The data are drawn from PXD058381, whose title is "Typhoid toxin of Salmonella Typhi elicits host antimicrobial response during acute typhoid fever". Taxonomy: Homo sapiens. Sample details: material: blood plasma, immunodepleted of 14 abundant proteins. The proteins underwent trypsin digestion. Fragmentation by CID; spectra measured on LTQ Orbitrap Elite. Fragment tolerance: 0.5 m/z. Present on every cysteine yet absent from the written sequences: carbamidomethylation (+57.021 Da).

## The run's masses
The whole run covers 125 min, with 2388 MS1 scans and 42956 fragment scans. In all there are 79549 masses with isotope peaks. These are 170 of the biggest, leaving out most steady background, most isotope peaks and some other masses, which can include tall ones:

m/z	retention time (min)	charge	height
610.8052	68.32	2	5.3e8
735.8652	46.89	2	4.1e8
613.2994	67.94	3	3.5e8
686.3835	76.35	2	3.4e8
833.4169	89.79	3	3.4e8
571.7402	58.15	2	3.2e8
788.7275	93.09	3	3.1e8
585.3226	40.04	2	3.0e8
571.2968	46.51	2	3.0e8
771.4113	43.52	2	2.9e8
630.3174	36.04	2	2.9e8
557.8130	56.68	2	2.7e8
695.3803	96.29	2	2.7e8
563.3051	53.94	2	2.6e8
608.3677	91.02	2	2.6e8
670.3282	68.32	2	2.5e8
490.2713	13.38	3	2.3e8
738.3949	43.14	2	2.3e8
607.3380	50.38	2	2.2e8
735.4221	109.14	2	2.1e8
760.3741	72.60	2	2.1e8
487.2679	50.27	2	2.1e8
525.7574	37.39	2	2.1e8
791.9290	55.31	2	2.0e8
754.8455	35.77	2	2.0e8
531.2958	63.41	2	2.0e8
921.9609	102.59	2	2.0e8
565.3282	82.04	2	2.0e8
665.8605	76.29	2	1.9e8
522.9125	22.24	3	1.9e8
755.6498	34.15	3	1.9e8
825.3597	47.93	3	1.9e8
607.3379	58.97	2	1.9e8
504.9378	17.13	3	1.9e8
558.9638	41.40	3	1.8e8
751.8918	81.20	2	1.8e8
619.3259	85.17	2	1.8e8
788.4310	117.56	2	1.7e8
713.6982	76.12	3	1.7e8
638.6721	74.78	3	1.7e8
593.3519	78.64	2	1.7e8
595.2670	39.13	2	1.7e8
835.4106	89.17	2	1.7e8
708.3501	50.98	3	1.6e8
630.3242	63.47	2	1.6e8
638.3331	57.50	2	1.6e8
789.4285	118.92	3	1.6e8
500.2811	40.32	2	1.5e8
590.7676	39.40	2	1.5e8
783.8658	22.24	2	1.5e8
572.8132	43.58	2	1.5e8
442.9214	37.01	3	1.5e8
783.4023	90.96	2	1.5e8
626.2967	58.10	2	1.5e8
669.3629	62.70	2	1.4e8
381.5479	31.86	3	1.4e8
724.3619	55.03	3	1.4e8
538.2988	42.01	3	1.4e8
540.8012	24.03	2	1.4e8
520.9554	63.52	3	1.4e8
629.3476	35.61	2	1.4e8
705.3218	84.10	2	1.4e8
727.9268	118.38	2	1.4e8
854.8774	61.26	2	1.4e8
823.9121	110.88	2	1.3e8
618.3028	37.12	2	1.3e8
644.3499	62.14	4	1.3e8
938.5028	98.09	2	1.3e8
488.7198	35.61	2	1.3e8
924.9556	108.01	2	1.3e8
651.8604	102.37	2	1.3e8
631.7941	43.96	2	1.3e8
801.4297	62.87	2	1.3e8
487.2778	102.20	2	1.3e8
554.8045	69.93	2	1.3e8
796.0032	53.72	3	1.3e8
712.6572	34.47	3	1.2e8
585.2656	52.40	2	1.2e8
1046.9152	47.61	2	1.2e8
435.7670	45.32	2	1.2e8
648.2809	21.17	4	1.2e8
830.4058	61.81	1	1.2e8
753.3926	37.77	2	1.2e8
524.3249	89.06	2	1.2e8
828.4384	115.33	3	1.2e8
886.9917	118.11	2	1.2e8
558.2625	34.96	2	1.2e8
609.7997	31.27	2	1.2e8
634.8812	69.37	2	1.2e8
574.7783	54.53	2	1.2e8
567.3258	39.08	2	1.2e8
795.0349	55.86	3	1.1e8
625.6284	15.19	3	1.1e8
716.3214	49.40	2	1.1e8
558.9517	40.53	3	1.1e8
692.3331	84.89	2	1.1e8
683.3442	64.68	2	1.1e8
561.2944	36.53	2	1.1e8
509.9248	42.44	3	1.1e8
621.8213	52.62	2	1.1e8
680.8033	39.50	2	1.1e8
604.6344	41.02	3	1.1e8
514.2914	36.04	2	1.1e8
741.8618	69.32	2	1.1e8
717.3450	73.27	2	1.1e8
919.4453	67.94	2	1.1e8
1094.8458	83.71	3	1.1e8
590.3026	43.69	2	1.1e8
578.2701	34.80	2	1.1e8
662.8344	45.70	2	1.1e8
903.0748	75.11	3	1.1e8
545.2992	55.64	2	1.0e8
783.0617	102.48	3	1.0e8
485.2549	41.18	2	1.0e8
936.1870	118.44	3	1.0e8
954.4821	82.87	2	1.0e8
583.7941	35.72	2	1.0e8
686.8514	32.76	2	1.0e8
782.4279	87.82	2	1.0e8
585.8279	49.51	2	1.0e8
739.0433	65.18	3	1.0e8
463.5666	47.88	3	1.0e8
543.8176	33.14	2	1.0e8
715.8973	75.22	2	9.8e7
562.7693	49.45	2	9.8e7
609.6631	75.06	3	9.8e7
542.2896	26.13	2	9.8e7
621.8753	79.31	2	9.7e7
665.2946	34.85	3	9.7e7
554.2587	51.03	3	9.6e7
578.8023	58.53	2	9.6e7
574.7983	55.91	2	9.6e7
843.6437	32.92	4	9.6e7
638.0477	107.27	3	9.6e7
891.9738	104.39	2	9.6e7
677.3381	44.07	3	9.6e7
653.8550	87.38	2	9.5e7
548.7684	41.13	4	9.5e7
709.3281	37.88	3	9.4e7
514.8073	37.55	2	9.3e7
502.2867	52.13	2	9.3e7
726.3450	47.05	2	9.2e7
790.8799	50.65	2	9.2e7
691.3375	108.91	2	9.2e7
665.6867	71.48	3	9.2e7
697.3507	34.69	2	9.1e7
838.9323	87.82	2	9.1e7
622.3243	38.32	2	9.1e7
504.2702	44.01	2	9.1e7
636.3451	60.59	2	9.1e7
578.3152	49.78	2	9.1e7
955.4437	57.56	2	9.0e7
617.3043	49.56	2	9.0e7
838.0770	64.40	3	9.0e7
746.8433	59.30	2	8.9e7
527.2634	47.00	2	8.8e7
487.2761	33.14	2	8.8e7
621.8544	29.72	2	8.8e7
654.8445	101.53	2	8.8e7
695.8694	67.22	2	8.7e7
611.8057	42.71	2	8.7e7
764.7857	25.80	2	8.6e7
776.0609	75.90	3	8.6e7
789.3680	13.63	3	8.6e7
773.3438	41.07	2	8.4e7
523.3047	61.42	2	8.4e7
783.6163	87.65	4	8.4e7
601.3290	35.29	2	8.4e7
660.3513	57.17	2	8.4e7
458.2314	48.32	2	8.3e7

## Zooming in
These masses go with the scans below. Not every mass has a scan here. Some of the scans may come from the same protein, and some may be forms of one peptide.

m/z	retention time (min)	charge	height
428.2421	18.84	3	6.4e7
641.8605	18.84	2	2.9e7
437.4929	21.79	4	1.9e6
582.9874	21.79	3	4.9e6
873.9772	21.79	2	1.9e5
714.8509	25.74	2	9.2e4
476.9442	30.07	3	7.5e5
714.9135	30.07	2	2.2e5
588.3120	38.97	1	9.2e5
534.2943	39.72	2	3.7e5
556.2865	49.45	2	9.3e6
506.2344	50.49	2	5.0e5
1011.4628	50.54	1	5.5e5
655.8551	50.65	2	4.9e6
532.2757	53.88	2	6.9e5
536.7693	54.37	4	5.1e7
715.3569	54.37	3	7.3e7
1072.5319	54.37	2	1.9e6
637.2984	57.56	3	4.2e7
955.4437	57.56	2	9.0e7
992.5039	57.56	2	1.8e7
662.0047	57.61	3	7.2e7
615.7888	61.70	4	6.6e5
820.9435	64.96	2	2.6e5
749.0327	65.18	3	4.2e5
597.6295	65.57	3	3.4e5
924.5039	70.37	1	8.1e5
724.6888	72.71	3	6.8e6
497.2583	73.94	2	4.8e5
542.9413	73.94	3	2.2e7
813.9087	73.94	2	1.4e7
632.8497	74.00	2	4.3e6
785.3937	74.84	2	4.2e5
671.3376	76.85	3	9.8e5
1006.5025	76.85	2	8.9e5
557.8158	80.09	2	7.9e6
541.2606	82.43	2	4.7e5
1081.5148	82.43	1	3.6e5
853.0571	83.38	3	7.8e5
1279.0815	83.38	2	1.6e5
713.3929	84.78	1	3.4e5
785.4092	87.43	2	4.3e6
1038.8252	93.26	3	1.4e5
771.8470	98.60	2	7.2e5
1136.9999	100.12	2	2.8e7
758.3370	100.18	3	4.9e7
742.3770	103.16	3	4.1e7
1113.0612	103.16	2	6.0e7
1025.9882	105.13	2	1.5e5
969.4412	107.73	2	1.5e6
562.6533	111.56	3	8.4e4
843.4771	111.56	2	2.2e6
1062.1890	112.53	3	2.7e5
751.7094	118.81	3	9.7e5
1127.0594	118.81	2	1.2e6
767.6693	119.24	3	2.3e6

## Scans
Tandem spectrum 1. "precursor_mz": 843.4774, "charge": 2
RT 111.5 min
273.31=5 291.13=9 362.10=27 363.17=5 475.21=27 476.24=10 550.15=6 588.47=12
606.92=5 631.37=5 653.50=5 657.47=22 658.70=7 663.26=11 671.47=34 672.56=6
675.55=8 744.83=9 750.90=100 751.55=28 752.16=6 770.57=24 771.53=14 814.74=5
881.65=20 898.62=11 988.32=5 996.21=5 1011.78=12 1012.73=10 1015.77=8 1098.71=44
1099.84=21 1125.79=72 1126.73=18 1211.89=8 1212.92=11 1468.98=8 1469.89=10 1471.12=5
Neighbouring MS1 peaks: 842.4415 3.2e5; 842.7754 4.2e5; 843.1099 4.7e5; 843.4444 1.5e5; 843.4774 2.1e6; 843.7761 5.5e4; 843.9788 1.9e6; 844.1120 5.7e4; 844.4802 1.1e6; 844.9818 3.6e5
Assignments: y10 (1098.71) | y6 (671.47) | b4 (475.21) | b3 (362.10) | y7 (770.57) | b6-18 (657.47) | y10 13C (1099.84) | y8-17 (881.65) | y7 13C (771.53) | y9 (1011.78) | b5 (588.47) | y8 (898.62) | y12(2+) (663.26) | b4 13C (476.24) | y9 13C (1012.73) | b2 (291.13) | b13 (1468.98) | b9 (1015.77) | y11 (1211.89) | b6 (675.55) | y6 13C (672.56) | y10(2+) (550.15) | b2-18 (273.31) | b3 13C (363.17) | y6-18 (653.50)
Proposed sequence: (fo)-DFALLSLQVPLKDAK
Estimated confidence: fairly high, 85%

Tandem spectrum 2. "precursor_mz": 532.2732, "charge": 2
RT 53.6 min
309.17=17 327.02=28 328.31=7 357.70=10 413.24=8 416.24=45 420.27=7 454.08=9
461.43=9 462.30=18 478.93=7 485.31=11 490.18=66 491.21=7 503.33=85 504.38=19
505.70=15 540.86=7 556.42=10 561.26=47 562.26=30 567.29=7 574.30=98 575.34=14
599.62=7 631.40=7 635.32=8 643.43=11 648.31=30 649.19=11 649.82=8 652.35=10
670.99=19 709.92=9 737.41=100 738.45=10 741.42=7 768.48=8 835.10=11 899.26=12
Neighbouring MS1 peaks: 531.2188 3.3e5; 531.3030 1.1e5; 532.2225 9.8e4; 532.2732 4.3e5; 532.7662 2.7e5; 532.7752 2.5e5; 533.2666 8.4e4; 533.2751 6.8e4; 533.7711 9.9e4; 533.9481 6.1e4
Assignments: y7 (737.41) | y6 (574.30) | y5 (503.33) | b4 (490.18) | b5 (561.26) | y4 (416.24) | b6 (648.31) | b3 (327.02) | y5 13C (504.38) | b3-18 (309.17) | y6 13C (575.34) | b6 13C (649.19) | y7 13C (738.45) | b6-17 (631.40) | b4 13C (491.21)
Proposed sequence: (fo)-LGQYASPTAK
Estimated confidence: fairly high, 90%

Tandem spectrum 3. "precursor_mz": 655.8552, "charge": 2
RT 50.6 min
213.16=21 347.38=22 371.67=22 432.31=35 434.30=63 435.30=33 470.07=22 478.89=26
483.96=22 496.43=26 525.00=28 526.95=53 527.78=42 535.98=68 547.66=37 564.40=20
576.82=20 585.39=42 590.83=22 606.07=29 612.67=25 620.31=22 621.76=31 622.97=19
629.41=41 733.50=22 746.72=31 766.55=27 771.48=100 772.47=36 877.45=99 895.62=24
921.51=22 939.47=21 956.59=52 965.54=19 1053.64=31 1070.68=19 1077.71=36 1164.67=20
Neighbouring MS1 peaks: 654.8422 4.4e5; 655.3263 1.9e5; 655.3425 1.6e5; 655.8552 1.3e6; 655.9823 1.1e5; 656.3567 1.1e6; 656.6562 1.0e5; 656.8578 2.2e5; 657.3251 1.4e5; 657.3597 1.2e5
Assignments: y7 (771.48) | b8 (877.45) | y10(2+) (535.98) | y4 (434.30) | y9 (956.59) | y11(2+) (585.39) | b10 (1077.71) | y7 13C (772.47) | y9(2+) (478.89) | y3 (347.38) | y9-17 (939.47) | a2 (213.16) | b11 (1164.67) | y10 (1070.68)
Proposed sequence: (fo)-LVNGQSHISLSK
Estimated confidence: fairly high, 85%

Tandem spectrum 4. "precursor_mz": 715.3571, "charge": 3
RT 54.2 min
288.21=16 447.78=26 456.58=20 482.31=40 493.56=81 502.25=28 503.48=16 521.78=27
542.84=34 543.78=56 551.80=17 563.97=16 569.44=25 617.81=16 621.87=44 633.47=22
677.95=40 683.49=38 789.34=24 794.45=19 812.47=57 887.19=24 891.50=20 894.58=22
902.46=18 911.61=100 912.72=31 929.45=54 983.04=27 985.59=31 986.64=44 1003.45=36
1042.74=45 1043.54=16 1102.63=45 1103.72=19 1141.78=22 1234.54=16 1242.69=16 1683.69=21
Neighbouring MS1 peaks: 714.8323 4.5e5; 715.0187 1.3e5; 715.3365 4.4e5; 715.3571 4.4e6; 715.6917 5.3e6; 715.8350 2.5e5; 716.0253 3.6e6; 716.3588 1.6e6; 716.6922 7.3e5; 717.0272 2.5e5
Assignments: y8 (911.61) | b9-18(2+) (493.56) | y7 (812.47) | y9 (1042.74) | b10 (1102.63) | y11(2+) (621.87) | y4 (482.31) | y6 (683.49) | b9 (1003.45) | b10-18(2+) (542.84) | y8 13C (912.72) | b18(2+) (985.59) | b9(2+) (502.25) | y9(2+) (521.78) | y5 (569.44) | b7 (789.34) | y8-17 (894.58) | y10 (1141.78) | b16-18(2+) (891.50) | y8(2+) (456.58) | y7-18 (794.45) | b10 13C (1103.72) | b8 (902.46) | b10(2+) (551.80) | y2 or b2 (288.21) | y11 (1242.69)
Proposed sequence: MRPSTDTITVMVENSHGLR
Estimated confidence: high, 99%

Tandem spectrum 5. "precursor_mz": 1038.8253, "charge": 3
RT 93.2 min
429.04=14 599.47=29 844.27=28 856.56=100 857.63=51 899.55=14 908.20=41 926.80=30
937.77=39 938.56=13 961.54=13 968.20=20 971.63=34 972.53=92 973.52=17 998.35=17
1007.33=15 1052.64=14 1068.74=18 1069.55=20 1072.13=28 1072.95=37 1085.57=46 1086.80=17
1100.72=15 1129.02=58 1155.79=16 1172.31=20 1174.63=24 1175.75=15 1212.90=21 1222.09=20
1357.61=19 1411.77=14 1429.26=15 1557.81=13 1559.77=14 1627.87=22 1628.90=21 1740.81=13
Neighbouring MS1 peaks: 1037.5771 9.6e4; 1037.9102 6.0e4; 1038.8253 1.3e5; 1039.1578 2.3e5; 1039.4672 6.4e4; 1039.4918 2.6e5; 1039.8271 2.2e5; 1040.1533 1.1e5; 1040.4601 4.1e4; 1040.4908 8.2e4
Assignments: y7 (856.56) | b8 (972.53) | y20(2+) (1129.02) | y7 13C (857.63) | b9 (1085.57) | y16(2+) (908.20) | b19(2+) (1072.95) | y8 (971.63) | y5 (599.47) | y19(2+) (1072.13) | y15(2+) (844.27) | b14 (1627.87) | b14 13C (1628.90) | y21-18(2+) (1212.90) | b8 13C (973.52) | b12-17 (1411.77) | y7(2+) (429.04)
Proposed sequence: LQETSNWLLSQQQAD(-h2o)GSFQDPCPVLDR
Estimated confidence: very low, 25%
Not ruled out: LQETSNWLLSQQQADGS(-h2o)FQDPCPVLDR (very low, 5%); LQETSNWLLSQQQADGSFQD(-h2o)PCPVLDR (very low, 5%)
The fragments leave the site open.

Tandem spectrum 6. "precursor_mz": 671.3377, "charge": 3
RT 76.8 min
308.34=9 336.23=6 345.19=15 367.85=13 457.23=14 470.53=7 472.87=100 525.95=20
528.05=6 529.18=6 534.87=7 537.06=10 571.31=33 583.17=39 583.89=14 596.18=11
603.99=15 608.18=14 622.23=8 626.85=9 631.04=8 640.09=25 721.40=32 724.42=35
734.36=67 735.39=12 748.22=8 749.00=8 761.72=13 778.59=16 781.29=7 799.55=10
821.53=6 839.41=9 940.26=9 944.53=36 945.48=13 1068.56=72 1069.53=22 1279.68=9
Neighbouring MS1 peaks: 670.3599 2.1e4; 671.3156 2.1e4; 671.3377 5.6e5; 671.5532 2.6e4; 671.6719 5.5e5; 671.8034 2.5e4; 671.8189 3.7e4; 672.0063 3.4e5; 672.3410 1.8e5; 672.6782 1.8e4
Assignments: y8(2+) (472.87) | b9 (1068.56) | y6 (734.36) | b10(2+) (583.17) | y8 (944.53) | b6 (724.42) | y5 (571.31) | b12(2+) (721.40) | b11(2+) (640.09) | b9 13C (1069.53) | b9-18(2+) (525.95) | b13(2+) (778.59) | y4 (457.23) | y6(2+) (367.85) | y8 13C (945.48) | y6 13C (735.39) | y9(2+) (537.06) | y14(2+) (839.41) | b11-18(2+) (631.04) | b9(2+) (534.87) | b3 (336.23)
Proposed sequence: (fo)-GHLFLQTDQPIYNPGQR
Estimated confidence: medium, 75%

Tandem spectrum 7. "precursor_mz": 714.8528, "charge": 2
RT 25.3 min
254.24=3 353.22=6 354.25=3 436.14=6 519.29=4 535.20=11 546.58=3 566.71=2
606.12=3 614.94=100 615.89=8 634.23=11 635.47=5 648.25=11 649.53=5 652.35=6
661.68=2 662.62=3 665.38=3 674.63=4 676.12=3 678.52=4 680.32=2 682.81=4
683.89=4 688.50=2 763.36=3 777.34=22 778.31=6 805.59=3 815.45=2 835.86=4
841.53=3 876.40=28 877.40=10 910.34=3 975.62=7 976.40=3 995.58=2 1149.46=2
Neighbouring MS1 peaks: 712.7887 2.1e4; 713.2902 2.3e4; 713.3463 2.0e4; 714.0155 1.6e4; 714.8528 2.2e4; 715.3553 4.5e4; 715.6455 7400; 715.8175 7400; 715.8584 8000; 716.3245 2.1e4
Assignments: y10(2+) (614.94) | y7 (876.40) | y6 (777.34) | b5-18 (535.20) | b6-18 (634.23) | y5 (648.25) | y7 13C (877.40) | y8 (975.62) | y6 13C (778.31) | b6 (652.35) | b4-18 (436.14) | y4 (519.29) | b7-18 (763.36) | b8 (910.34) | b10-18 (1149.46)
Proposed sequence: EAPK(fo)VVEEQESR
Estimated confidence: fairly high, 90%

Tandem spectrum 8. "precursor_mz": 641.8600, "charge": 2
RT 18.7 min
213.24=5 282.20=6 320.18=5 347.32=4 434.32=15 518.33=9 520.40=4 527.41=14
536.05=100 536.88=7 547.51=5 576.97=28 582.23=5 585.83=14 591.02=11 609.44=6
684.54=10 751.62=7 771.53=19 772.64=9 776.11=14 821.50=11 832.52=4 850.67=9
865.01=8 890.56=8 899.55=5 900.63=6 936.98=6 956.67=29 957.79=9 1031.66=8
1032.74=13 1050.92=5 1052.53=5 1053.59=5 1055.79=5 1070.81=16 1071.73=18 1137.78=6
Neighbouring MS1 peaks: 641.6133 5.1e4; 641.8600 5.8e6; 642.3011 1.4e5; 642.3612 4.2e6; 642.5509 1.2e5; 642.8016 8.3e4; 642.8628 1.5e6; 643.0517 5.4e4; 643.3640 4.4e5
Compared with scan 3, this peptide measures about 27.99 Da lighter. The peaks in common include that scan's y3, y4, y7, y9, y10 and y10(2+).
Assignments: y10(2+) (536.05) | y9 (956.67) | y7 (771.53) | y10 (1070.81) | y4 (434.32) | b10-17 (1032.74) | y6 (684.54) | y9 13C (957.79) | y7 13C (772.64) | b10-18 (1031.66) | b2 (213.24) | y10-17 (1053.59) | y8 (899.55) | y5 (547.51) | y3 (347.32) | b8-17 (832.52)
Proposed sequence: LVNGQSHISLSK
Estimated confidence: high, 99%

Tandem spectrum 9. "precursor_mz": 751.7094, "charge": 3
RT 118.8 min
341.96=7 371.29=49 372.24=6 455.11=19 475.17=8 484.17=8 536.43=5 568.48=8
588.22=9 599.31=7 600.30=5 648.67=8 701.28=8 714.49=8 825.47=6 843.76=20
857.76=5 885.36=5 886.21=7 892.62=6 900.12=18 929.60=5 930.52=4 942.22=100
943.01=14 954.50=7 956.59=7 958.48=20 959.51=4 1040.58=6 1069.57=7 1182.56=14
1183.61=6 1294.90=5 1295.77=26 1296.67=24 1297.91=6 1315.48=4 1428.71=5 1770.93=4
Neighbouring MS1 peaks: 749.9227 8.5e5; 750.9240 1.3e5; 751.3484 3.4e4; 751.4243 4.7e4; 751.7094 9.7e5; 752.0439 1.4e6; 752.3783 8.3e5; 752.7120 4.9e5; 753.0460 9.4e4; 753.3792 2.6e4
Assignments: b16(2+) (942.22) | y3 (371.29) | b11 (1295.77) | b11 13C (1296.67) | y14(2+) (843.76) | y8 (958.48) | b4 (455.11) | y15(2+) (900.12) | b10 (1182.56) | y6 (714.49) | b11(2+) (648.67) | b5 (568.48) | y4 (484.17) | b9 (1069.57) | y16(2+) (956.59) | y5 (599.31) | b8 (954.50) | y3 13C (372.24) | b10 13C (1183.61) | b15(2+) (885.36) | y9(2+) (536.43) | y12 (1428.71) | y8 13C (959.51)
Proposed sequence: (fo)-ALEILQEEDLIDEDDIPVR
Estimated confidence: fairly high, 85%

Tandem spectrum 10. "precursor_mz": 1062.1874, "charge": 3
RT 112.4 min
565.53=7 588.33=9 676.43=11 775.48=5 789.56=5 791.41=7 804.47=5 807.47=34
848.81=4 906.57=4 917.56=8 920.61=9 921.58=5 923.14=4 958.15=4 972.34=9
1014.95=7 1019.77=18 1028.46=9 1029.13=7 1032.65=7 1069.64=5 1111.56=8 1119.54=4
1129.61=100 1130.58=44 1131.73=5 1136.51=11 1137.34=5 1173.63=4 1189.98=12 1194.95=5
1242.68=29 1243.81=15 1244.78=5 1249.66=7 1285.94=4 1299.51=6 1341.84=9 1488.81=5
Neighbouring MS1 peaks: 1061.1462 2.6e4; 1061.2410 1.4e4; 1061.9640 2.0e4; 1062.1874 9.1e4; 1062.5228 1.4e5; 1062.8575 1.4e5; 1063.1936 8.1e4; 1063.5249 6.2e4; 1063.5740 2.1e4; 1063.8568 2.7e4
Assignments: nothing assigned
Proposed sequence: no reliable match

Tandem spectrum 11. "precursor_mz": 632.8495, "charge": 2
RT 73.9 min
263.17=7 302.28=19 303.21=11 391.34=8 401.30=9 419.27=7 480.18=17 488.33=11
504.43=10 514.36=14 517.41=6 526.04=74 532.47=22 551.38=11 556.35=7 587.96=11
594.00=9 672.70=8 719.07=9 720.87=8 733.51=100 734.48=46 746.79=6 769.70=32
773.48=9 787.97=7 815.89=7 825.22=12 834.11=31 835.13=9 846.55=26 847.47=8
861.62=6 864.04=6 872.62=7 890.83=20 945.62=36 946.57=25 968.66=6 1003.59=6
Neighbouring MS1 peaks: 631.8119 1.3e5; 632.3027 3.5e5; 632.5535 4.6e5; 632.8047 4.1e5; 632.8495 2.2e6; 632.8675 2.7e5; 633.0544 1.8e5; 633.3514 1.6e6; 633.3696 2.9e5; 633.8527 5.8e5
Assignments: y6 (733.51) | y6 13C (734.48) | y8 (945.62) | y7 (846.55) | y8 13C (946.57) | b4 (532.47) | b2-18 (302.28) | b4-18 (514.36) | a4 or y4-18 (504.43) | b3-18 (401.30) | y7 13C (847.47) | a3 (391.34) | b7-18 (872.62) | b3 (419.27)
Proposed sequence: (fo)-KYVLPNFEVK
Estimated confidence: very low, 25%
Not ruled out: K(fo)YVLPNFEVK (very low, 10%)
The fragments leave the site open.

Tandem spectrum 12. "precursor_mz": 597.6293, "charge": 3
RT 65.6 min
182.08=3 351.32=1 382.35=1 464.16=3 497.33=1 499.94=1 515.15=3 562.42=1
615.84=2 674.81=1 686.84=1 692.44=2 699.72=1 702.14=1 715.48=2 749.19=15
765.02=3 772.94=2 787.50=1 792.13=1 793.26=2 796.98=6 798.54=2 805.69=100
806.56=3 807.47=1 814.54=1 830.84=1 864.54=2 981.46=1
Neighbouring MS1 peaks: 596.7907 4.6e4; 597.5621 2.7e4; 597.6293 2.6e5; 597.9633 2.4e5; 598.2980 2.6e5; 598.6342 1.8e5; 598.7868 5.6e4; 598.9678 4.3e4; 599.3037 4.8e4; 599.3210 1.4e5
Assignments: b14(2+) (805.69) | b13(2+) (749.19) | y8(2+) (464.16) | y13(2+) (765.02) | y1 (182.08) | y9(2+) (515.15) | y7 (798.54)
Proposed sequence: YVSHFETEGPHVLLY
Estimated confidence: high, 99%

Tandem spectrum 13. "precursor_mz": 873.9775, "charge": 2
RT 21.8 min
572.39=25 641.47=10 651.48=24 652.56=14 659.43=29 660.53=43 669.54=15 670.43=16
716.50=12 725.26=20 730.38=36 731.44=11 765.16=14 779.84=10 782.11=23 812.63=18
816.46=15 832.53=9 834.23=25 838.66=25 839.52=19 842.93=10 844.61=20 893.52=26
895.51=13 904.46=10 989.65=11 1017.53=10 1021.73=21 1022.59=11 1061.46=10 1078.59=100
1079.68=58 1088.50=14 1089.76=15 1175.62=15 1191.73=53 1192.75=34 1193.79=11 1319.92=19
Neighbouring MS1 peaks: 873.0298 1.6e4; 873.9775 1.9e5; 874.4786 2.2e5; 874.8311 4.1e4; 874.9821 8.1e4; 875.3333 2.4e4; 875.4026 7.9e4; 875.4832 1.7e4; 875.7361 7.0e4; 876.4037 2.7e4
Assignments: y10 (1078.59) | y10 13C (1079.68) | y11 (1191.73) | y12(2+) (660.53) | y7 (730.38) | y11 13C (1192.75) | y6 (659.43) | y8 (893.52) | y5 (572.39) | y15(2+) (838.66) | b6-18 or y12-18(2+) (651.48) | y14(2+) (782.11) | y9 (1021.73) | y12 (1319.92) | b6 (669.54) | b11 (1175.62) | b10 (1088.50) | y9 13C (1022.59) | y7 13C (731.44) | b9 (1017.53) | a6 (641.47)
Proposed sequence: AINEKLGQYASPTAKR
Estimated confidence: high, 99%

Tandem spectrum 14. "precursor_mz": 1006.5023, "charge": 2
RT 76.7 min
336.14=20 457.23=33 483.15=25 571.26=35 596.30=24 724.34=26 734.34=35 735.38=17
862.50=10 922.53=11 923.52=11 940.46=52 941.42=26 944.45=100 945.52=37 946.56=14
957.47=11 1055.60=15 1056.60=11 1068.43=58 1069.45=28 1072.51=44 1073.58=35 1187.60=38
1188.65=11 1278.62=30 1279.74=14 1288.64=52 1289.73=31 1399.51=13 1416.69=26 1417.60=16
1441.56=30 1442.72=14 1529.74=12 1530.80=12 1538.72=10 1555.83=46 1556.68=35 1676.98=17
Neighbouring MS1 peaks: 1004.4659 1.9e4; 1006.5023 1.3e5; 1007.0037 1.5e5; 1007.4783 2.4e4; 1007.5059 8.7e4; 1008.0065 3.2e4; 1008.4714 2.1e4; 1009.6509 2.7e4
Assignments: y8 (944.45) | b9 (1068.43) | b8 (940.46) | y11 (1288.64) | b13 (1555.83) | y9 (1072.51) | y10 (1187.60) | y8 13C (945.52) | b13 13C (1556.68) | y5 (571.26) | y9 13C (1073.58) | y6 (734.34) | y4 (457.23) | y11 13C (1289.73) | b11 (1278.62) | b12 (1441.56) | b9 13C (1069.45) | b8 13C (941.42) | y12 (1416.69) | b6 (724.34) | b4 (483.15) | b5 (596.30) | b3 (336.14) | y6 13C (735.38) | y14 (1676.98) | y12 13C (1417.60) | b12 13C (1442.72) | b11 13C (1279.74) | y13 13C (1530.80) | y13 (1529.74) | b8-17 (923.52) | b8-18 (922.53) | y10 13C (1188.65) | b13-17 (1538.72)
Proposed sequence: (fo)-GHLFLQTDQPIYNPGQR
Estimated confidence: fairly high, 85%

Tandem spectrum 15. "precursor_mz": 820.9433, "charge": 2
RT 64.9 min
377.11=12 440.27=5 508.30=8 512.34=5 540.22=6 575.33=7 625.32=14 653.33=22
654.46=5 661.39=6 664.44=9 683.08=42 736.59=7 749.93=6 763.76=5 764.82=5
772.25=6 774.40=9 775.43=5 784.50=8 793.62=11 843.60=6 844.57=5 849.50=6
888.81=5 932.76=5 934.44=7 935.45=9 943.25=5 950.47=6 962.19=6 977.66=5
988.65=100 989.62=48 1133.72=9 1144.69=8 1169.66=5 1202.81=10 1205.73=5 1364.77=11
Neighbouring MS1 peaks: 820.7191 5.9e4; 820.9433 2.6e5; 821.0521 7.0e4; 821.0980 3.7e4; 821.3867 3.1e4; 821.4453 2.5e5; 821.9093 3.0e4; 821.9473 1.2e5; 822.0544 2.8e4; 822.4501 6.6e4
Assignments: y9 (988.65) | y9 13C (989.62) | y12(2+) (683.08) | b5 (653.33) | a5 (625.32) | y12 (1364.77) | y7-18 (774.40) | y6 (664.44) | b10 (1133.72) | y4 (508.30) | y10 (1144.69) | b7 (849.50) | b5 13C (654.46) | b3 (440.27) | b8 (977.66)
Proposed sequence: YIYGK(fo)PVQGVAYVR
Estimated confidence: fairly high, 85%

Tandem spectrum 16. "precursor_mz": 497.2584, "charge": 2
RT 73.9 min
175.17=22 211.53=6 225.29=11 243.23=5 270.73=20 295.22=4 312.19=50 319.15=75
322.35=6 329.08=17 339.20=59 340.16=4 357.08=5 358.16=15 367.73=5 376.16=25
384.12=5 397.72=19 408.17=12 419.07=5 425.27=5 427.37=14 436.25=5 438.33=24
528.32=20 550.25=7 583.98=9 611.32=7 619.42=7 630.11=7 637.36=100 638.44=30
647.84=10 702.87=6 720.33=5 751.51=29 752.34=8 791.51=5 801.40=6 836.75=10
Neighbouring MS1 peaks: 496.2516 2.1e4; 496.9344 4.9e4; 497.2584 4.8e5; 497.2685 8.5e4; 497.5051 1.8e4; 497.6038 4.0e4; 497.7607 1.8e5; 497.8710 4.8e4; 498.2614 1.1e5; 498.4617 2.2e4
Assignments: y5 (637.36) | y5(2+) (319.15) | b3-18 (339.20) | y2 (312.19) | y5 13C (638.44) | y6 (751.51) | y6(2+) (376.16) | y1 (175.17) | y4(2+) (270.73) | a3 (329.08) | y3 (427.37) | b2-18 (225.29) | y6 13C (752.34) | b5-17 (550.25) | y5-18 (619.42) | b7-18 (801.40) | b3 (357.08) | b2 (243.23) | a7 (791.51) | b4-18 (436.25) | y2-17 (295.22)
Proposed sequence: ELNPLDHR
Estimated confidence: high, 99%

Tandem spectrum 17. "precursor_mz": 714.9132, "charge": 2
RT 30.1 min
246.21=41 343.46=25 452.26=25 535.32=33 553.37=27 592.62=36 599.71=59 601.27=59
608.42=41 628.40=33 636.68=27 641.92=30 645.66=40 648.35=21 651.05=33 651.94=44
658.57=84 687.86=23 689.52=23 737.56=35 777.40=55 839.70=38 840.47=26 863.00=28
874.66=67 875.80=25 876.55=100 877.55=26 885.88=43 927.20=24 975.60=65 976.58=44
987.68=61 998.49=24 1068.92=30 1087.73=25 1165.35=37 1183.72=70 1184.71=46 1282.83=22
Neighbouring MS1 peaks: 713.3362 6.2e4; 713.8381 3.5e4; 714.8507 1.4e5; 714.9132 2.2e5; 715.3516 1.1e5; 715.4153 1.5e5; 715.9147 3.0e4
Assignments: y11(2+) (658.57) | b10 (1183.72) | y7 (874.66) | y8 (987.68) | b10 13C (1184.71) | y2 (246.21) | b7 (839.70) | b10(2+) (592.62) | y6 (737.56) | b11(2+) (641.92) | b9 (1068.92) | y7 13C (875.80) | b3 (343.46) | b11 (1282.83)
Proposed sequence: ITQVLHFTKDVK
Estimated confidence: high, 99%

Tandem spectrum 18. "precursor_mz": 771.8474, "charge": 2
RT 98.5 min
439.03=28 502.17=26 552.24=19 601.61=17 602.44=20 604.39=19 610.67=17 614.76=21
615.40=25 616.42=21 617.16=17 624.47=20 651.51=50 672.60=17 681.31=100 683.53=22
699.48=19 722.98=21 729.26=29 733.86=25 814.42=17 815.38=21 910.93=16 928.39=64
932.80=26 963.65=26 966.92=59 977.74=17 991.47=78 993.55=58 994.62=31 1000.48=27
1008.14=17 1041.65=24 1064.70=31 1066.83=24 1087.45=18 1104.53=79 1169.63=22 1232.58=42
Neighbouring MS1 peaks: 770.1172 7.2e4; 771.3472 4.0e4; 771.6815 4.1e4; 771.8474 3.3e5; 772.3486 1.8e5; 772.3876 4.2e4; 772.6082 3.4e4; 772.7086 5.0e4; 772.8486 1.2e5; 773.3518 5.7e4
Assignments: b10 (1104.53) | b9 (991.47) | y7 (928.39) | b11 (1232.58) | b7 (729.26) | y3 (439.03) | b5 (502.17) | b6 (615.40) | y8 (1041.65) | y9 (1169.63) | y5 (699.48) | y4 (552.24) | b10-17 (1087.45) | y6 (814.42)
Proposed sequence: AACAQLNDFLQEY
Estimated confidence: high, 99%

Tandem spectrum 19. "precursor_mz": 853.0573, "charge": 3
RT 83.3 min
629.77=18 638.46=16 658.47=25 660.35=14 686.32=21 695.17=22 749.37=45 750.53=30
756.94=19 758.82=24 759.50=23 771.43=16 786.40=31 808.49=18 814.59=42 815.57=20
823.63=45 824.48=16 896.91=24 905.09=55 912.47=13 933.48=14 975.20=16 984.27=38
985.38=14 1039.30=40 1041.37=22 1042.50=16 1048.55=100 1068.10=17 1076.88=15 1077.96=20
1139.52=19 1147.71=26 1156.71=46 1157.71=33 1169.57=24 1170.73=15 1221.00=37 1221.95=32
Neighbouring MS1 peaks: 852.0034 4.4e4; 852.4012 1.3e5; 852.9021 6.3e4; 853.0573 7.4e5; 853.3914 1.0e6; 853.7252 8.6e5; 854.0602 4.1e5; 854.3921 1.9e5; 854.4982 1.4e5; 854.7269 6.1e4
Assignments: b15(2+) (905.09) | b20(2+) (1156.71) | b14(2+) (823.63) | y7 (749.37) | b14-18(2+) (814.59) | b17(2+) (984.27) | b21(2+) (1221.00) | b7 (786.40) | b20-18(2+) (1147.71) | b6 (658.47) | y10 (1169.57) | b13(2+) (758.82) | y9 (1041.37) | b12(2+) (695.17) | b11(2+) (638.46) | b17-18(2+) (975.20) | y9 13C (1042.50) | y10 13C (1170.73) | b19(2+) (1076.88) | b16(2+) (933.48) | y8 (912.47)
Proposed sequence: QRAACAQLNDFLQEYGTQGCQV
Estimated confidence: high, 99%

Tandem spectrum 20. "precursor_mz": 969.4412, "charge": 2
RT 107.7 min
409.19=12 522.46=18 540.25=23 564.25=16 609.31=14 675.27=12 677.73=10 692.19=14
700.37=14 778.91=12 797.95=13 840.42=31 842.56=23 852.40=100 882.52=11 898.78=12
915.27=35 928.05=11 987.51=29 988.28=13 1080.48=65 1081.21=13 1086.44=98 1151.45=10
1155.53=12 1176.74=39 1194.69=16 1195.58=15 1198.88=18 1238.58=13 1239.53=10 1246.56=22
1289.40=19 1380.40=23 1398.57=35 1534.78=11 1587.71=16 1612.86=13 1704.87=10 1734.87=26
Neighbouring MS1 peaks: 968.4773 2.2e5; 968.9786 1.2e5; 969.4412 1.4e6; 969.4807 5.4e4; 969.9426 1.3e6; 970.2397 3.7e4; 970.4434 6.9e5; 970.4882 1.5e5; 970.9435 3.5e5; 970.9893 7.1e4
Assignments: y7 (852.40) | b10 (1086.44) | y9 (1080.48) | y12 (1398.57) | b8-18 (840.42) | b9 (987.51) | b15 (1734.87) | y15(2+) (842.56) | b5 (540.25) | b11 (1246.56) | b5-18 (522.46) | b14-18 (1587.71) | y5 (564.25) | b6 (700.37) | y6 (692.19) | y14 (1612.86) | y14-18(2+) (797.95) | y11 (1238.58) | b4-18 (409.19) | y6-17 (675.27) | y16(2+) (898.78) | b13 (1534.78) | y10 (1151.45) | y11 13C (1239.53)
Proposed sequence: (fo)-LLATLCSAEVCQCAEGK
Estimated confidence: fairly high, 90%

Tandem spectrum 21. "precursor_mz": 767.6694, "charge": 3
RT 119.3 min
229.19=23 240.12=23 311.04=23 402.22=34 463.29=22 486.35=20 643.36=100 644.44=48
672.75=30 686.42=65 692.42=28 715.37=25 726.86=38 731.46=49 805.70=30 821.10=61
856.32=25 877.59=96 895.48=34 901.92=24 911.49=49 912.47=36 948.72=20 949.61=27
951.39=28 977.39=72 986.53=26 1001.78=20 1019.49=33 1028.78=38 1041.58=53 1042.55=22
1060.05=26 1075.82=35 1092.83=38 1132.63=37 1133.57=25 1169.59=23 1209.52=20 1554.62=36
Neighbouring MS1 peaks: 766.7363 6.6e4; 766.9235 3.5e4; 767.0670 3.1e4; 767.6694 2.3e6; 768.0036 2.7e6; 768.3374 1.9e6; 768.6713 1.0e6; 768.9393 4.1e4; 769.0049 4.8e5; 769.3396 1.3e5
Assignments: b6 (643.36) | b12-18(2+) (686.42) | y9 (1041.58) | b6 13C (644.44) | b18(2+) (1028.78) | b19(2+) (1092.83) | b10 (1132.63) | y8 (912.47) | y8-17 (895.48) | b4 (402.22) | b9 (1019.49) | b14(2+) (805.70) | y6 (692.42) | b10 13C (1133.57) | b15(2+) (856.32) | y2-17 (229.19) | y10 (1169.59) | y9 13C (1042.55) | y4 (463.29) | b17(2+) (948.72)
Proposed sequence: (fo)-AACAQLNDFLQEYGTQGCQV
Estimated confidence: very low, 35%

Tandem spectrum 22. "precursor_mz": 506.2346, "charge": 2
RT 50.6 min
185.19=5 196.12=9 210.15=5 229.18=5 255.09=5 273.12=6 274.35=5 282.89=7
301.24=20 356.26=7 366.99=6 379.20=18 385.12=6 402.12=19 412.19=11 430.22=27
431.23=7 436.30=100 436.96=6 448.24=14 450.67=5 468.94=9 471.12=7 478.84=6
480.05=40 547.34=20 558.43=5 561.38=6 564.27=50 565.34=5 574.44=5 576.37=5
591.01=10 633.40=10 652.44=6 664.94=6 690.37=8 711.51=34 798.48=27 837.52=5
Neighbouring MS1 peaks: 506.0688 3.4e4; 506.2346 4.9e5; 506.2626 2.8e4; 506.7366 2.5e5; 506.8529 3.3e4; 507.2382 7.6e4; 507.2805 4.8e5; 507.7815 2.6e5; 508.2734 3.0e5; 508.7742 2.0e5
Assignments: y4 (436.30) | y5 (564.27) | y6 (711.51) | b4-18 (430.22) | y7 (798.48) | b3 (301.24) | y5-17 (547.34) | y3 (379.20) | b4 (448.24) | b6 (633.40) | b2-18 (196.12) | b7 (690.37) | y6(2+) (356.26) | y5(2+) (282.89) | a3 (273.12) | b5-18 (558.43) | y5 13C (565.34) | b5 (576.37)
Proposed sequence: (fo)-QGSFQGGFR
Estimated confidence: fairly high, 90%

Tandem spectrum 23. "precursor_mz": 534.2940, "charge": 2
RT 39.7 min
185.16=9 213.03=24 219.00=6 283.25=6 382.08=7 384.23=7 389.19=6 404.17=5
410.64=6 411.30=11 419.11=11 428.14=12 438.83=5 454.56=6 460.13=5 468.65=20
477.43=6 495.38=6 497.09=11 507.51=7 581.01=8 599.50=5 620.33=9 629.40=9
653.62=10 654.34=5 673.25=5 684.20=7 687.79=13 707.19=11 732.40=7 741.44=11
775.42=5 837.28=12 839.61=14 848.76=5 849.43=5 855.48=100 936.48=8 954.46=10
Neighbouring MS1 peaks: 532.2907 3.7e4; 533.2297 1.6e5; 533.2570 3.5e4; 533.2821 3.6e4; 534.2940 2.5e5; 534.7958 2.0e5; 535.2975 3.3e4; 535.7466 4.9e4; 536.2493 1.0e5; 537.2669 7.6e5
Against scan 8, the neutral mass is about 215.13 Da lighter. Recurring here: scan 8's b2. Shifted by that mass, divided by the ion's charge: that scan's y4 to 219.00 (y2 here), y8 to 684.20 (y6 here), y9 to 741.44 (y7 here), y10 to 855.48 (y8 here), y10(2+) to 428.14 (y8(2+) here).
Assignments: y8 (855.48) | b2 (213.03) | b9(2+) or y9-18(2+) (468.65) | y8-18 (837.28) | y8(2+) (428.14) | y7 (741.44) | y9 (954.46) | a2 (185.16) | b4 (384.23) | y6 (684.20) | b5-17 (495.38) | y2 (219.00) | b6 (599.50) | b8 (849.43)
Proposed sequence: LVNGQSHISL
Estimated confidence: high, 99%

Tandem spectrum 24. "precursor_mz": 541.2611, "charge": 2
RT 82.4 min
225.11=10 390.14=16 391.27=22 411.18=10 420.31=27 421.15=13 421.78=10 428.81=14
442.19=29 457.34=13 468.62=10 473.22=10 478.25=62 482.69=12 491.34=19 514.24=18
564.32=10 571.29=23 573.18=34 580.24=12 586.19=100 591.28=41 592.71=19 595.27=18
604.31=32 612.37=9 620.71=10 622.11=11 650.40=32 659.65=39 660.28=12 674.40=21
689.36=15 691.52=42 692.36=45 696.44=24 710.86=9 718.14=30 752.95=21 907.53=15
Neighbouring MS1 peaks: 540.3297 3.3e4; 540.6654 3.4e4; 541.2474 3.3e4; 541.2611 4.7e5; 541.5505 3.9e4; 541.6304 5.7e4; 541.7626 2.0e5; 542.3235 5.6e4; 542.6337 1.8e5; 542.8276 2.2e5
Assignments: y4 (478.25) | y6 (692.36) | b6 (691.52) | y5 (591.28) | b5 (604.31) | y7(2+) (420.31) | y3 (391.27) | b4 (491.34) | b3 (390.14) | b8 (907.53) | b4-18 (473.22) | b2-18 (225.11)
Proposed sequence: (fo)-VDFTLSSER
Estimated confidence: fairly high, 90%

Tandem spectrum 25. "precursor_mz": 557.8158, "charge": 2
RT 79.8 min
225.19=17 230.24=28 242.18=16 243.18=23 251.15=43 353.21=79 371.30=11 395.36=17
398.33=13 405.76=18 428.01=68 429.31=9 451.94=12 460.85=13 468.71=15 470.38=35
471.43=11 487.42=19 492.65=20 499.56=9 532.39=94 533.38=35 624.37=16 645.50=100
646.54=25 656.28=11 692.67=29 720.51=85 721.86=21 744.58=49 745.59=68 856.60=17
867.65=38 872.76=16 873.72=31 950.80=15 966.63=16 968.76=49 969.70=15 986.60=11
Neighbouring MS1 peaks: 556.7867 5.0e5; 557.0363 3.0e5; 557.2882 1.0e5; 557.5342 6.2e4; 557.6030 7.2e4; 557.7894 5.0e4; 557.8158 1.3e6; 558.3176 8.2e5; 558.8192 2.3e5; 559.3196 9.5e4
Assignments: y5 (645.50) | y4 (532.39) | b6 (720.51) | b3-18 (353.21) | y6 (744.58) | b8 (968.76) | b7 (867.65) | b4 (470.38) | y4 13C (533.38) | y2-18 (230.24) | y5 13C (646.54) | b2 (243.18) | y8(2+) (487.42) | b2-18 (225.19) | y3 (395.36) | y7 (872.76) | b8 13C (969.70) | b4 13C (471.43) | b3 (371.30)
Proposed sequence: (fo)-ITQVLHFTK
Estimated confidence: medium, 80%

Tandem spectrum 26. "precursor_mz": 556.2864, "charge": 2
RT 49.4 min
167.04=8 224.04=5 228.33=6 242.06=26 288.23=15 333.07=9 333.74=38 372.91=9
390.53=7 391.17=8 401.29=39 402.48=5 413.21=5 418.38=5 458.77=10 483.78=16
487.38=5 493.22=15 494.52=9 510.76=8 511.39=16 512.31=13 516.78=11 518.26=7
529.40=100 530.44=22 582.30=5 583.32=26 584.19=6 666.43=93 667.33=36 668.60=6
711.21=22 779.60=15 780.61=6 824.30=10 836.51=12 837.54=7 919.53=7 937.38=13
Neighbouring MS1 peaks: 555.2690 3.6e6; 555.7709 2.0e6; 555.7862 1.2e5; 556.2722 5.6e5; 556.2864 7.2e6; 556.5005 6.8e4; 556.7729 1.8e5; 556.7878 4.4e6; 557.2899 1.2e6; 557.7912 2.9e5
Assignments: y4 (529.40) | y5 (666.43) | y3 (401.29) | y5(2+) (333.74) | y5 13C (667.33) | b5 (583.32) | b6 (711.21) | y4 13C (530.44) | y2 (288.23) | y6 (779.60) | b8 (937.38) | y7 (836.51) | b7 (824.30) | b3 (333.07) | b8-18 (919.53) | y6(2+) (390.53) | y7 13C (837.54) | y6 13C (780.61) | b5 13C (584.19) | y3 13C (402.48)
Proposed sequence: (fo)-SCGLHQLLR
Estimated confidence: fairly high, 90%

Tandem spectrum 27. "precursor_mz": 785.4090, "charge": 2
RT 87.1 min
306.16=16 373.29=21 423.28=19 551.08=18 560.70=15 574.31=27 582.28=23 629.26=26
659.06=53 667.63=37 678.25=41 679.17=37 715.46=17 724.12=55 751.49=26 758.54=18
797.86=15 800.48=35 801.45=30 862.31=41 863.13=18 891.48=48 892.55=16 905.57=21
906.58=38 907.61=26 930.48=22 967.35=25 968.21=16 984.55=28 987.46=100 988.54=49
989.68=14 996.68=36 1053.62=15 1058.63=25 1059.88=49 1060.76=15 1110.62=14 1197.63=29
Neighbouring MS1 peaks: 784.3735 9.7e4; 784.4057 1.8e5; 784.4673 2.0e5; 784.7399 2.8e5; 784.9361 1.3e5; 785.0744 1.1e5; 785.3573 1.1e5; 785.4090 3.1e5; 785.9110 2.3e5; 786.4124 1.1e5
Assignments: b9 (996.68) | y8 (801.45) | b12 (1197.63) | y6 (574.31) | b7-18 (751.49) | y10 (1058.63) | y9 (930.48) | y3 (373.29) | b4-18 (423.28) | b10 (1053.62) | b11 (1110.62)
Proposed sequence: (fo)-VLSLAQEQVGGSPEK
Estimated confidence: low, 55%
Not ruled out: VLS(fo)LAQEQVGGSPEK (very low, 25%)
The fragments leave the site open.

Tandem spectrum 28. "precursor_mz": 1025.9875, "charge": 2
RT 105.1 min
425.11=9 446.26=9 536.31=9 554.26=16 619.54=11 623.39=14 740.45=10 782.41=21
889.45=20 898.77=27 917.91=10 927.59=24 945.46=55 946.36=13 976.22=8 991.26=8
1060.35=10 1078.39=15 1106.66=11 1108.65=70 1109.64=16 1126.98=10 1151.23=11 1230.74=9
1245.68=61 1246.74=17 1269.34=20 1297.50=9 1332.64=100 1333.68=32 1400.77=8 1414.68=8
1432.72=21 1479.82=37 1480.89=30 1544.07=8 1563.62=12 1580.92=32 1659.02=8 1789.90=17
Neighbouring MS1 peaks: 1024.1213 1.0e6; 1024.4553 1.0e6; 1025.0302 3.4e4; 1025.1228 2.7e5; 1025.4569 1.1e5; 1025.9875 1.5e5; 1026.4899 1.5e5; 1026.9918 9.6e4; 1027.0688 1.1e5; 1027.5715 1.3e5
Assignments: nothing assigned
Proposed sequence: no reliable match

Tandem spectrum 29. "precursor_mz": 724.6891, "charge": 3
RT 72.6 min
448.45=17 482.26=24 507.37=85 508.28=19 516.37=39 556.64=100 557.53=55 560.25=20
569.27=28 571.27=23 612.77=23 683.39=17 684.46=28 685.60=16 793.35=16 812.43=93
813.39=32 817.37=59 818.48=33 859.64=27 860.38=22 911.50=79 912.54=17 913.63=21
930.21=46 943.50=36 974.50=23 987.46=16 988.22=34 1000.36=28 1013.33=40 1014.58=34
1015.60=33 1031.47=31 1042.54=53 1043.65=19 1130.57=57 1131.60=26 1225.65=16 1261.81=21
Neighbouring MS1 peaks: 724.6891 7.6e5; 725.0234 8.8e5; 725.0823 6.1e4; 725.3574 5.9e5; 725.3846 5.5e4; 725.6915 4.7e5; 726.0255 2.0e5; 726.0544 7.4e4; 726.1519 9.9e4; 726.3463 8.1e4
Compared with scan 4, this peptide measures about 28.00 Da heavier. Recurring here: scan 4's y4, y5, y6, y7, y8 and y9. Moved by the same mass, divided by the ion's charge: scan 4's b7 to 817.37, b9 to 1031.47, b9(2+) to 516.37, b10 to 1130.57.
Assignments: y7 (812.43) | b9-18(2+) (507.37) | y8 (911.50) | b7 (817.37) | b10 (1130.57) | y9 (1042.54) | b9(2+) (516.37) | b7 13C (818.48) | y7 13C (813.39) | b9 (1031.47) | y5 (569.27) | b10 13C (1131.60) | y4 (482.26) | y10(2+) (571.27) | y9 13C (1043.65) | y6 (683.39) | y8 13C (912.54) | b14-18(2+) (793.35) | y11-17 (1225.65)
Proposed sequence: (fo)-MRPSTDTITVMVENSHGLR
Estimated confidence: medium, 65%
Not ruled out: MRPS(fo)TDTITVMVENSHGLR (very low, 10%)
The fragments leave the site open.

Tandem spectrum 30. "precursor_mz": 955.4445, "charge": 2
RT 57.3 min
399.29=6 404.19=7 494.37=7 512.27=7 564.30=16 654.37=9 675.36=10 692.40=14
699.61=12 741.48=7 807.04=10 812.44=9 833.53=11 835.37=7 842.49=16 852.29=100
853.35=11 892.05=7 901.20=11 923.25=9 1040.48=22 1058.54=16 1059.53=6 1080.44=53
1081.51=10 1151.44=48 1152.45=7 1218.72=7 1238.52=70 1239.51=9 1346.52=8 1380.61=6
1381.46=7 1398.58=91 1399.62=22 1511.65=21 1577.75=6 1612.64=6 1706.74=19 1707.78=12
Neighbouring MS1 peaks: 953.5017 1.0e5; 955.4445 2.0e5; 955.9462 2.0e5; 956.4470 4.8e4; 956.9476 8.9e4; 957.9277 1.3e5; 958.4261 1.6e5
Against scan 20, the neutral mass is about 27.99 Da lighter. The peaks in common include scan 20's y6, y7, y9, y10, y11, y12, y14 and y15(2+). Shifted by that mass: scan 20's b5 to 512.27, b10 to 1058.54, b11 to 1218.72, b15 to 1706.74.
Assignments: y7 (852.29) | y12 (1398.58) | y11 (1238.52) | y9 (1080.44) | y10 (1151.44) | y12 13C (1399.62) | b10-18 (1040.48) | y13 (1511.65) | b15 (1706.74) | y15(2+) (842.49) | b10 (1058.54) | y5 (564.30) | y6 (692.40) | b15 13C (1707.78) | y12(2+) (699.61) | y15-18(2+) (833.53) | y7 13C (853.35) | y6-17 (675.36) | y14(2+) (807.04) | y9 13C (1081.51) | y11 13C (1239.51) | b8-18 (812.44) | b6-18 (654.37) | b12 (1346.52) | y4 (404.19) | b5 (512.27) | y7-17 (835.37) | y12-17 (1381.46) | b7-18 (741.48) | y10 13C (1152.45) | b5-18 (494.37) | b11 (1218.72) | b10 13C (1059.53) | y12-18 (1380.61) | b14 (1577.75) | y14 (1612.64) | b4 (399.29)
Proposed sequence: LLATLCSAEVCQCAEGK
Estimated confidence: high, 99%

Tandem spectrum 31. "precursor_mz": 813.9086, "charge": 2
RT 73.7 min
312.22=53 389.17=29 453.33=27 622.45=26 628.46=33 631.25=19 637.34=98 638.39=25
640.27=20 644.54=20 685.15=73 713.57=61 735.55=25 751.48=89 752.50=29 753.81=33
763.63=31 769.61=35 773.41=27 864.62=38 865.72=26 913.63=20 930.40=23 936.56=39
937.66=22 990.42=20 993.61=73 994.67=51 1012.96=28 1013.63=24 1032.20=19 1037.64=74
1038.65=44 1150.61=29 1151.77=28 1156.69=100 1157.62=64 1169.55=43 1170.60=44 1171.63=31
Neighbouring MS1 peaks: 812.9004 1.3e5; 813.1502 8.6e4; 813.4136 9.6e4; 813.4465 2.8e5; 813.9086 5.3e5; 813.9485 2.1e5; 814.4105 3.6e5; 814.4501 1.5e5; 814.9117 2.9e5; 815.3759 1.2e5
Relative to scan 16, this peptide measures about 633.30 Da heavier. The two peak together, so the shorter may have broken off the longer in the ion source. Shared peaks include scan 16's y2, y5 and y6. Moved by the same mass: that scan's b3 to 990.42 (b8 here).
Assignments: y9 (1156.69) | y5 (637.34) | y6 (751.48) | y8 (993.61) | y11(2+) (685.15) | y9 13C (1157.62) | y2 (312.22) | y8 13C (994.67) | y7 (864.62) | y10(2+) (628.46) | b6 (763.63) | y6 13C (752.50) | b4-18 (453.33) | y7 13C (865.72) | y5 13C (638.39) | b8 (990.42)
Proposed sequence: EELVYELNPLDHR
Estimated confidence: high, 99%

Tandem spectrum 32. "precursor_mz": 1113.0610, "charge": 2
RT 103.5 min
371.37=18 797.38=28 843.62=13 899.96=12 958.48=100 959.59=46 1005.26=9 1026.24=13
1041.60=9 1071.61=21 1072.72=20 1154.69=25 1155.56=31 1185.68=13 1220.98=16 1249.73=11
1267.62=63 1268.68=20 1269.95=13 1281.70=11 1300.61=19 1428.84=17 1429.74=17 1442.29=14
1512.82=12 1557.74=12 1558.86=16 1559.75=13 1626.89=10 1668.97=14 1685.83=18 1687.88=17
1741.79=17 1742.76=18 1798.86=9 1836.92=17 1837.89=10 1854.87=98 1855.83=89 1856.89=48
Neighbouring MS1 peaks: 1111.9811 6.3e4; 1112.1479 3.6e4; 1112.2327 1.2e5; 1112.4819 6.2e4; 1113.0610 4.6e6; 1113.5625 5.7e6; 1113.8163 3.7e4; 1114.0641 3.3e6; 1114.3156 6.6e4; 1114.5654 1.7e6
Against scan 9, the neutral mass is about 28.00 Da lighter. The peaks in common include scan 9's y3, y8, y12 and y15(2+). Shifted by that mass: scan 9's b9 to 1041.60, b10 to 1154.69, b11 to 1267.62.
Assignments: y8 (958.48) | b16 (1854.87) | b16 13C (1855.83) | b11 (1267.62) | y8 13C (959.59) | b7 (797.38) | b10 (1154.69) | y9 (1071.61) | b11 13C (1268.68) | b15 13C (1742.76) | y14 (1685.83) | y3 (371.37) | b16-18 (1836.92) | y12 (1428.84) | b15 (1741.79) | y12 13C (1429.74) | y7 or y14(2+) (843.62) | y13 (1557.74) | y15(2+) (899.96) | y11-18 (1281.70) | b11-18 (1249.73) | b14 (1626.89) | b9 (1041.60) | y15 (1798.86)
Proposed sequence: ALEILQEEDLIDEDDIPVR
Estimated confidence: high, 99%

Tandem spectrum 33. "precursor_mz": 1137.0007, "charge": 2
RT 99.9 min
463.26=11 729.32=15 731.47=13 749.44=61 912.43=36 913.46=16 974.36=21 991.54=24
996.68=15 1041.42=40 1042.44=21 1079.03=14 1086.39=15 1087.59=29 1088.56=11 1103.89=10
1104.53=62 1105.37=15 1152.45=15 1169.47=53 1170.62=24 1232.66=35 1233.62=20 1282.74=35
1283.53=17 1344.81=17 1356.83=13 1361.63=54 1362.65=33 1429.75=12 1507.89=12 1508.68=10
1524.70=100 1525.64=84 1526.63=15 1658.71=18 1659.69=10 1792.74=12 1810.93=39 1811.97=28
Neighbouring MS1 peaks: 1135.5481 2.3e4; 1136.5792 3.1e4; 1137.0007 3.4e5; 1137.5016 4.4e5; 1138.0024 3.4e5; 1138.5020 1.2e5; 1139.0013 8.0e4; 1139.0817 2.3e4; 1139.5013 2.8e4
Relative to scan 19, the neutral mass is about 284.16 Da lighter. Recurring here: scan 19's y7, y8, y9 and y10.
Assignments: b13 (1524.70) | b13 13C (1525.64) | b10 (1104.53) | y7 (749.44) | b12 (1361.63) | y10 (1169.47) | y9 (1041.42) | b16 (1810.93) | y8 (912.43) | y11 (1282.74) | b11 (1232.66) | b12 13C (1362.65) | b10-17 (1087.59) | b16 13C (1811.97) | y10 13C (1170.62) | b9 (991.54) | y9 13C (1042.44) | b9-17 (974.36) | b11 13C (1233.62) | y14 (1658.71) | y8 13C (913.46) | y10-17 (1152.45) | b10 13C (1105.37) | b7 (729.32) | b16-18 (1792.74) | y12 (1429.75) | b10-17 13C (1088.56) | y4 (463.26) | y14 13C (1659.69)
Proposed sequence: AACAQLNDFLQEYGTQGCQV
Estimated confidence: fairly high, 90%

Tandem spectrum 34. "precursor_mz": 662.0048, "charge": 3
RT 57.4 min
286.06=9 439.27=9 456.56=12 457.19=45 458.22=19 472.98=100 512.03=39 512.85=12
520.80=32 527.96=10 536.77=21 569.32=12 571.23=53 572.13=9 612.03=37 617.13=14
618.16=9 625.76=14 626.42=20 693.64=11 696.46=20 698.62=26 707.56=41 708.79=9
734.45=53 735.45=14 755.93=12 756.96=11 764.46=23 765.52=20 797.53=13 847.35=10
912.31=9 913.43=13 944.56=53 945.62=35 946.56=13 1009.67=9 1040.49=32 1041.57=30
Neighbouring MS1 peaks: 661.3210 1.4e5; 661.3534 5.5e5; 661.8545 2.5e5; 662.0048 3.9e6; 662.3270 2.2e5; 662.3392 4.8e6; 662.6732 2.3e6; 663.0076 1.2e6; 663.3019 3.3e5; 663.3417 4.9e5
Compared with scan 14, this peptide measures about 28.00 Da lighter. The peaks in common include scan 14's y5, y6 and y8. Shifted by that mass: that scan's b6 to 696.46, b9 to 1040.49.
Assignments: y8(2+) (472.98) | y5 (571.23) | y6 (734.45) | y8 (944.56) | y4 or b8(2+) (457.19) | b12(2+) (707.56) | b9-18(2+) (512.03) | y8 13C (945.62) | b9(2+) (520.80) | b9 (1040.49) | b12-18(2+) (698.62) | b13(2+) (764.46) | y9(2+) (536.77) | b6 (696.46) | y6 13C (735.45) | b11(2+) (625.76) | b7 (797.53) | b10(2+) (569.32) | y7 (847.35) | y4-18 (439.27) | y5 13C (572.13)
Proposed sequence: GHLFLQTDQPIYNPGQR
Estimated confidence: high, 99%

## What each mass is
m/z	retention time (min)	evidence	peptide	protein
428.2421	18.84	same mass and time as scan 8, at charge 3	LVNGQSHISLSK	C4A (or a close relative)
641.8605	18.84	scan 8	LVNGQSHISLSK	C4A (or a close relative)
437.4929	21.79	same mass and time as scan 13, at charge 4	AINEKLGQYASPTAKR	C4A (or a close relative)
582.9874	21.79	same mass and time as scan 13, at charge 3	AINEKLGQYASPTAKR	C4A (or a close relative)
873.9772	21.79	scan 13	AINEKLGQYASPTAKR	C4A (or a close relative)
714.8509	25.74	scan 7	EAPK(fo)VVEEQESR	C4A (or a close relative)
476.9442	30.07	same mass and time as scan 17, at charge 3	ITQVLHFTKDVK	C4A (or a close relative)
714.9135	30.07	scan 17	ITQVLHFTKDVK	C4A (or a close relative)
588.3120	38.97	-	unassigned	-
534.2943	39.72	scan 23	LVNGQSHISL	C4A (or a close relative)
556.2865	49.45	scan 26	(fo)-SCGLHQLLR	C4A (or a close relative)
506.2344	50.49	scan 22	(fo)-QGSFQGGFR	C4A (or a close relative)
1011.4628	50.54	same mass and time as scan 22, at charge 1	(fo)-QGSFQGGFR	C4A (or a close relative)
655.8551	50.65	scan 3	(fo)-LVNGQSHISLSK	C4A (or a close relative)
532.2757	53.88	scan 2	(fo)-LGQYASPTAK	C4A (or a close relative)
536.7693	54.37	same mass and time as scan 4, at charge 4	MRPSTDTITVMVENSHGLR	C4A (or a close relative)
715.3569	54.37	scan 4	MRPSTDTITVMVENSHGLR	C4A (or a close relative)
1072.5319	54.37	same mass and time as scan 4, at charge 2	MRPSTDTITVMVENSHGLR	C4A (or a close relative)
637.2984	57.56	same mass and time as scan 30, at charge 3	LLATLCSAEVCQCAEGK	C4A (or a close relative)
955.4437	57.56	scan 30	LLATLCSAEVCQCAEGK	C4A (or a close relative)
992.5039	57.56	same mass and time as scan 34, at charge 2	GHLFLQTDQPIYNPGQR	C4A (or a close relative)
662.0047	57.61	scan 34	GHLFLQTDQPIYNPGQR	C4A (or a close relative)
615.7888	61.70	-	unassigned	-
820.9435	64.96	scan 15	YIYGK(fo)PVQGVAYVR	C4A (or a close relative)
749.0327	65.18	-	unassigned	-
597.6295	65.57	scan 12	YVSHFETEGPHVLLY	C4A (or a close relative)
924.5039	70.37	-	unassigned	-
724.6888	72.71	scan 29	(fo)-MRPSTDTITVMVENSHGLR (uncertain)	C4A (or a close relative), if the peptide is right
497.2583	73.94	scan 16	ELNPLDHR	C4A (or a close relative)
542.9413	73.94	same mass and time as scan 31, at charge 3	EELVYELNPLDHR	C4A (or a close relative)
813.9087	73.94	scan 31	EELVYELNPLDHR	C4A (or a close relative)
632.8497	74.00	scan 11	(fo)-KYVLPNFEVK (only a guess)	C4A (or a close relative), if the peptide is right
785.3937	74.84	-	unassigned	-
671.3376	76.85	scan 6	(fo)-GHLFLQTDQPIYNPGQR (uncertain)	C4A (or a close relative), if the peptide is right
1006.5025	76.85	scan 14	(fo)-GHLFLQTDQPIYNPGQR	C4A (or a close relative)
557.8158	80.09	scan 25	(fo)-ITQVLHFTK (uncertain)	C4A (or a close relative), if the peptide is right
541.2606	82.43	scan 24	(fo)-VDFTLSSER	C4A (or a close relative)
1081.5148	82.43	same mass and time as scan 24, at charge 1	(fo)-VDFTLSSER	C4A (or a close relative)
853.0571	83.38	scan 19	QRAACAQLNDFLQEYGTQGCQV	C4A (or a close relative)
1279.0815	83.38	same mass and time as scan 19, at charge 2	QRAACAQLNDFLQEYGTQGCQV	C4A (or a close relative)
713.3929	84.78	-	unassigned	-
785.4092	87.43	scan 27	(fo)-VLSLAQEQVGGSPEK (site uncertain)	C4A (or a close relative)
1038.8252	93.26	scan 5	LQETSNWLLSQQQAD(-h2o)GSFQDPCPVLDR (only a guess)	C4A, if the peptide is right
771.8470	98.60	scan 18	AACAQLNDFLQEY	C4A (or a close relative)
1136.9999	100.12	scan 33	AACAQLNDFLQEYGTQGCQV	C4A (or a close relative)
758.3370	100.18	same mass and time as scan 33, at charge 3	AACAQLNDFLQEYGTQGCQV	C4A (or a close relative)
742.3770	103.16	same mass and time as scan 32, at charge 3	ALEILQEEDLIDEDDIPVR	C4A (or a close relative)
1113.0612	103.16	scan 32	ALEILQEEDLIDEDDIPVR	C4A (or a close relative)
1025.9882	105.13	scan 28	unassigned	-
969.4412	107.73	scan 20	(fo)-LLATLCSAEVCQCAEGK	C4A (or a close relative)
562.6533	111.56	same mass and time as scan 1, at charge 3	(fo)-DFALLSLQVPLKDAK	C4A (or a close relative)
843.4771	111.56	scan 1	(fo)-DFALLSLQVPLKDAK	C4A (or a close relative)
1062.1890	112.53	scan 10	unassigned	-
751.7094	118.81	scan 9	(fo)-ALEILQEEDLIDEDDIPVR	C4A (or a close relative)
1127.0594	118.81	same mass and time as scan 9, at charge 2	(fo)-ALEILQEEDLIDEDDIPVR	C4A (or a close relative)
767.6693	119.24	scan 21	(fo)-AACAQLNDFLQEYGTQGCQV (only a guess)	C4A (or a close relative), if the peptide is right

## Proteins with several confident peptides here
- Scans 1, 2, 3, 4, 7, 8, 9, 12, 13, 14, 15, 16, 17, 18, 19, 20, 22, 23, 24, 26, 27, 30, 31, 32, 33 and 34: 22 peptides of Complement C4-A (C4A, P0C0L4). These scans cover residues 72-104, 139-155, 167-185, 270-283, 305-316, 686-701, 757-775, 942-954, 1085-1099, 1292-1300, 1454-1465, 1511-1525, 1578-1594, 1647-1658 and 1723-1744 of its 1744 residues. Each could also come from a close relative. Scans 5, 6, 11, 21, 25 and 29 may belong here too.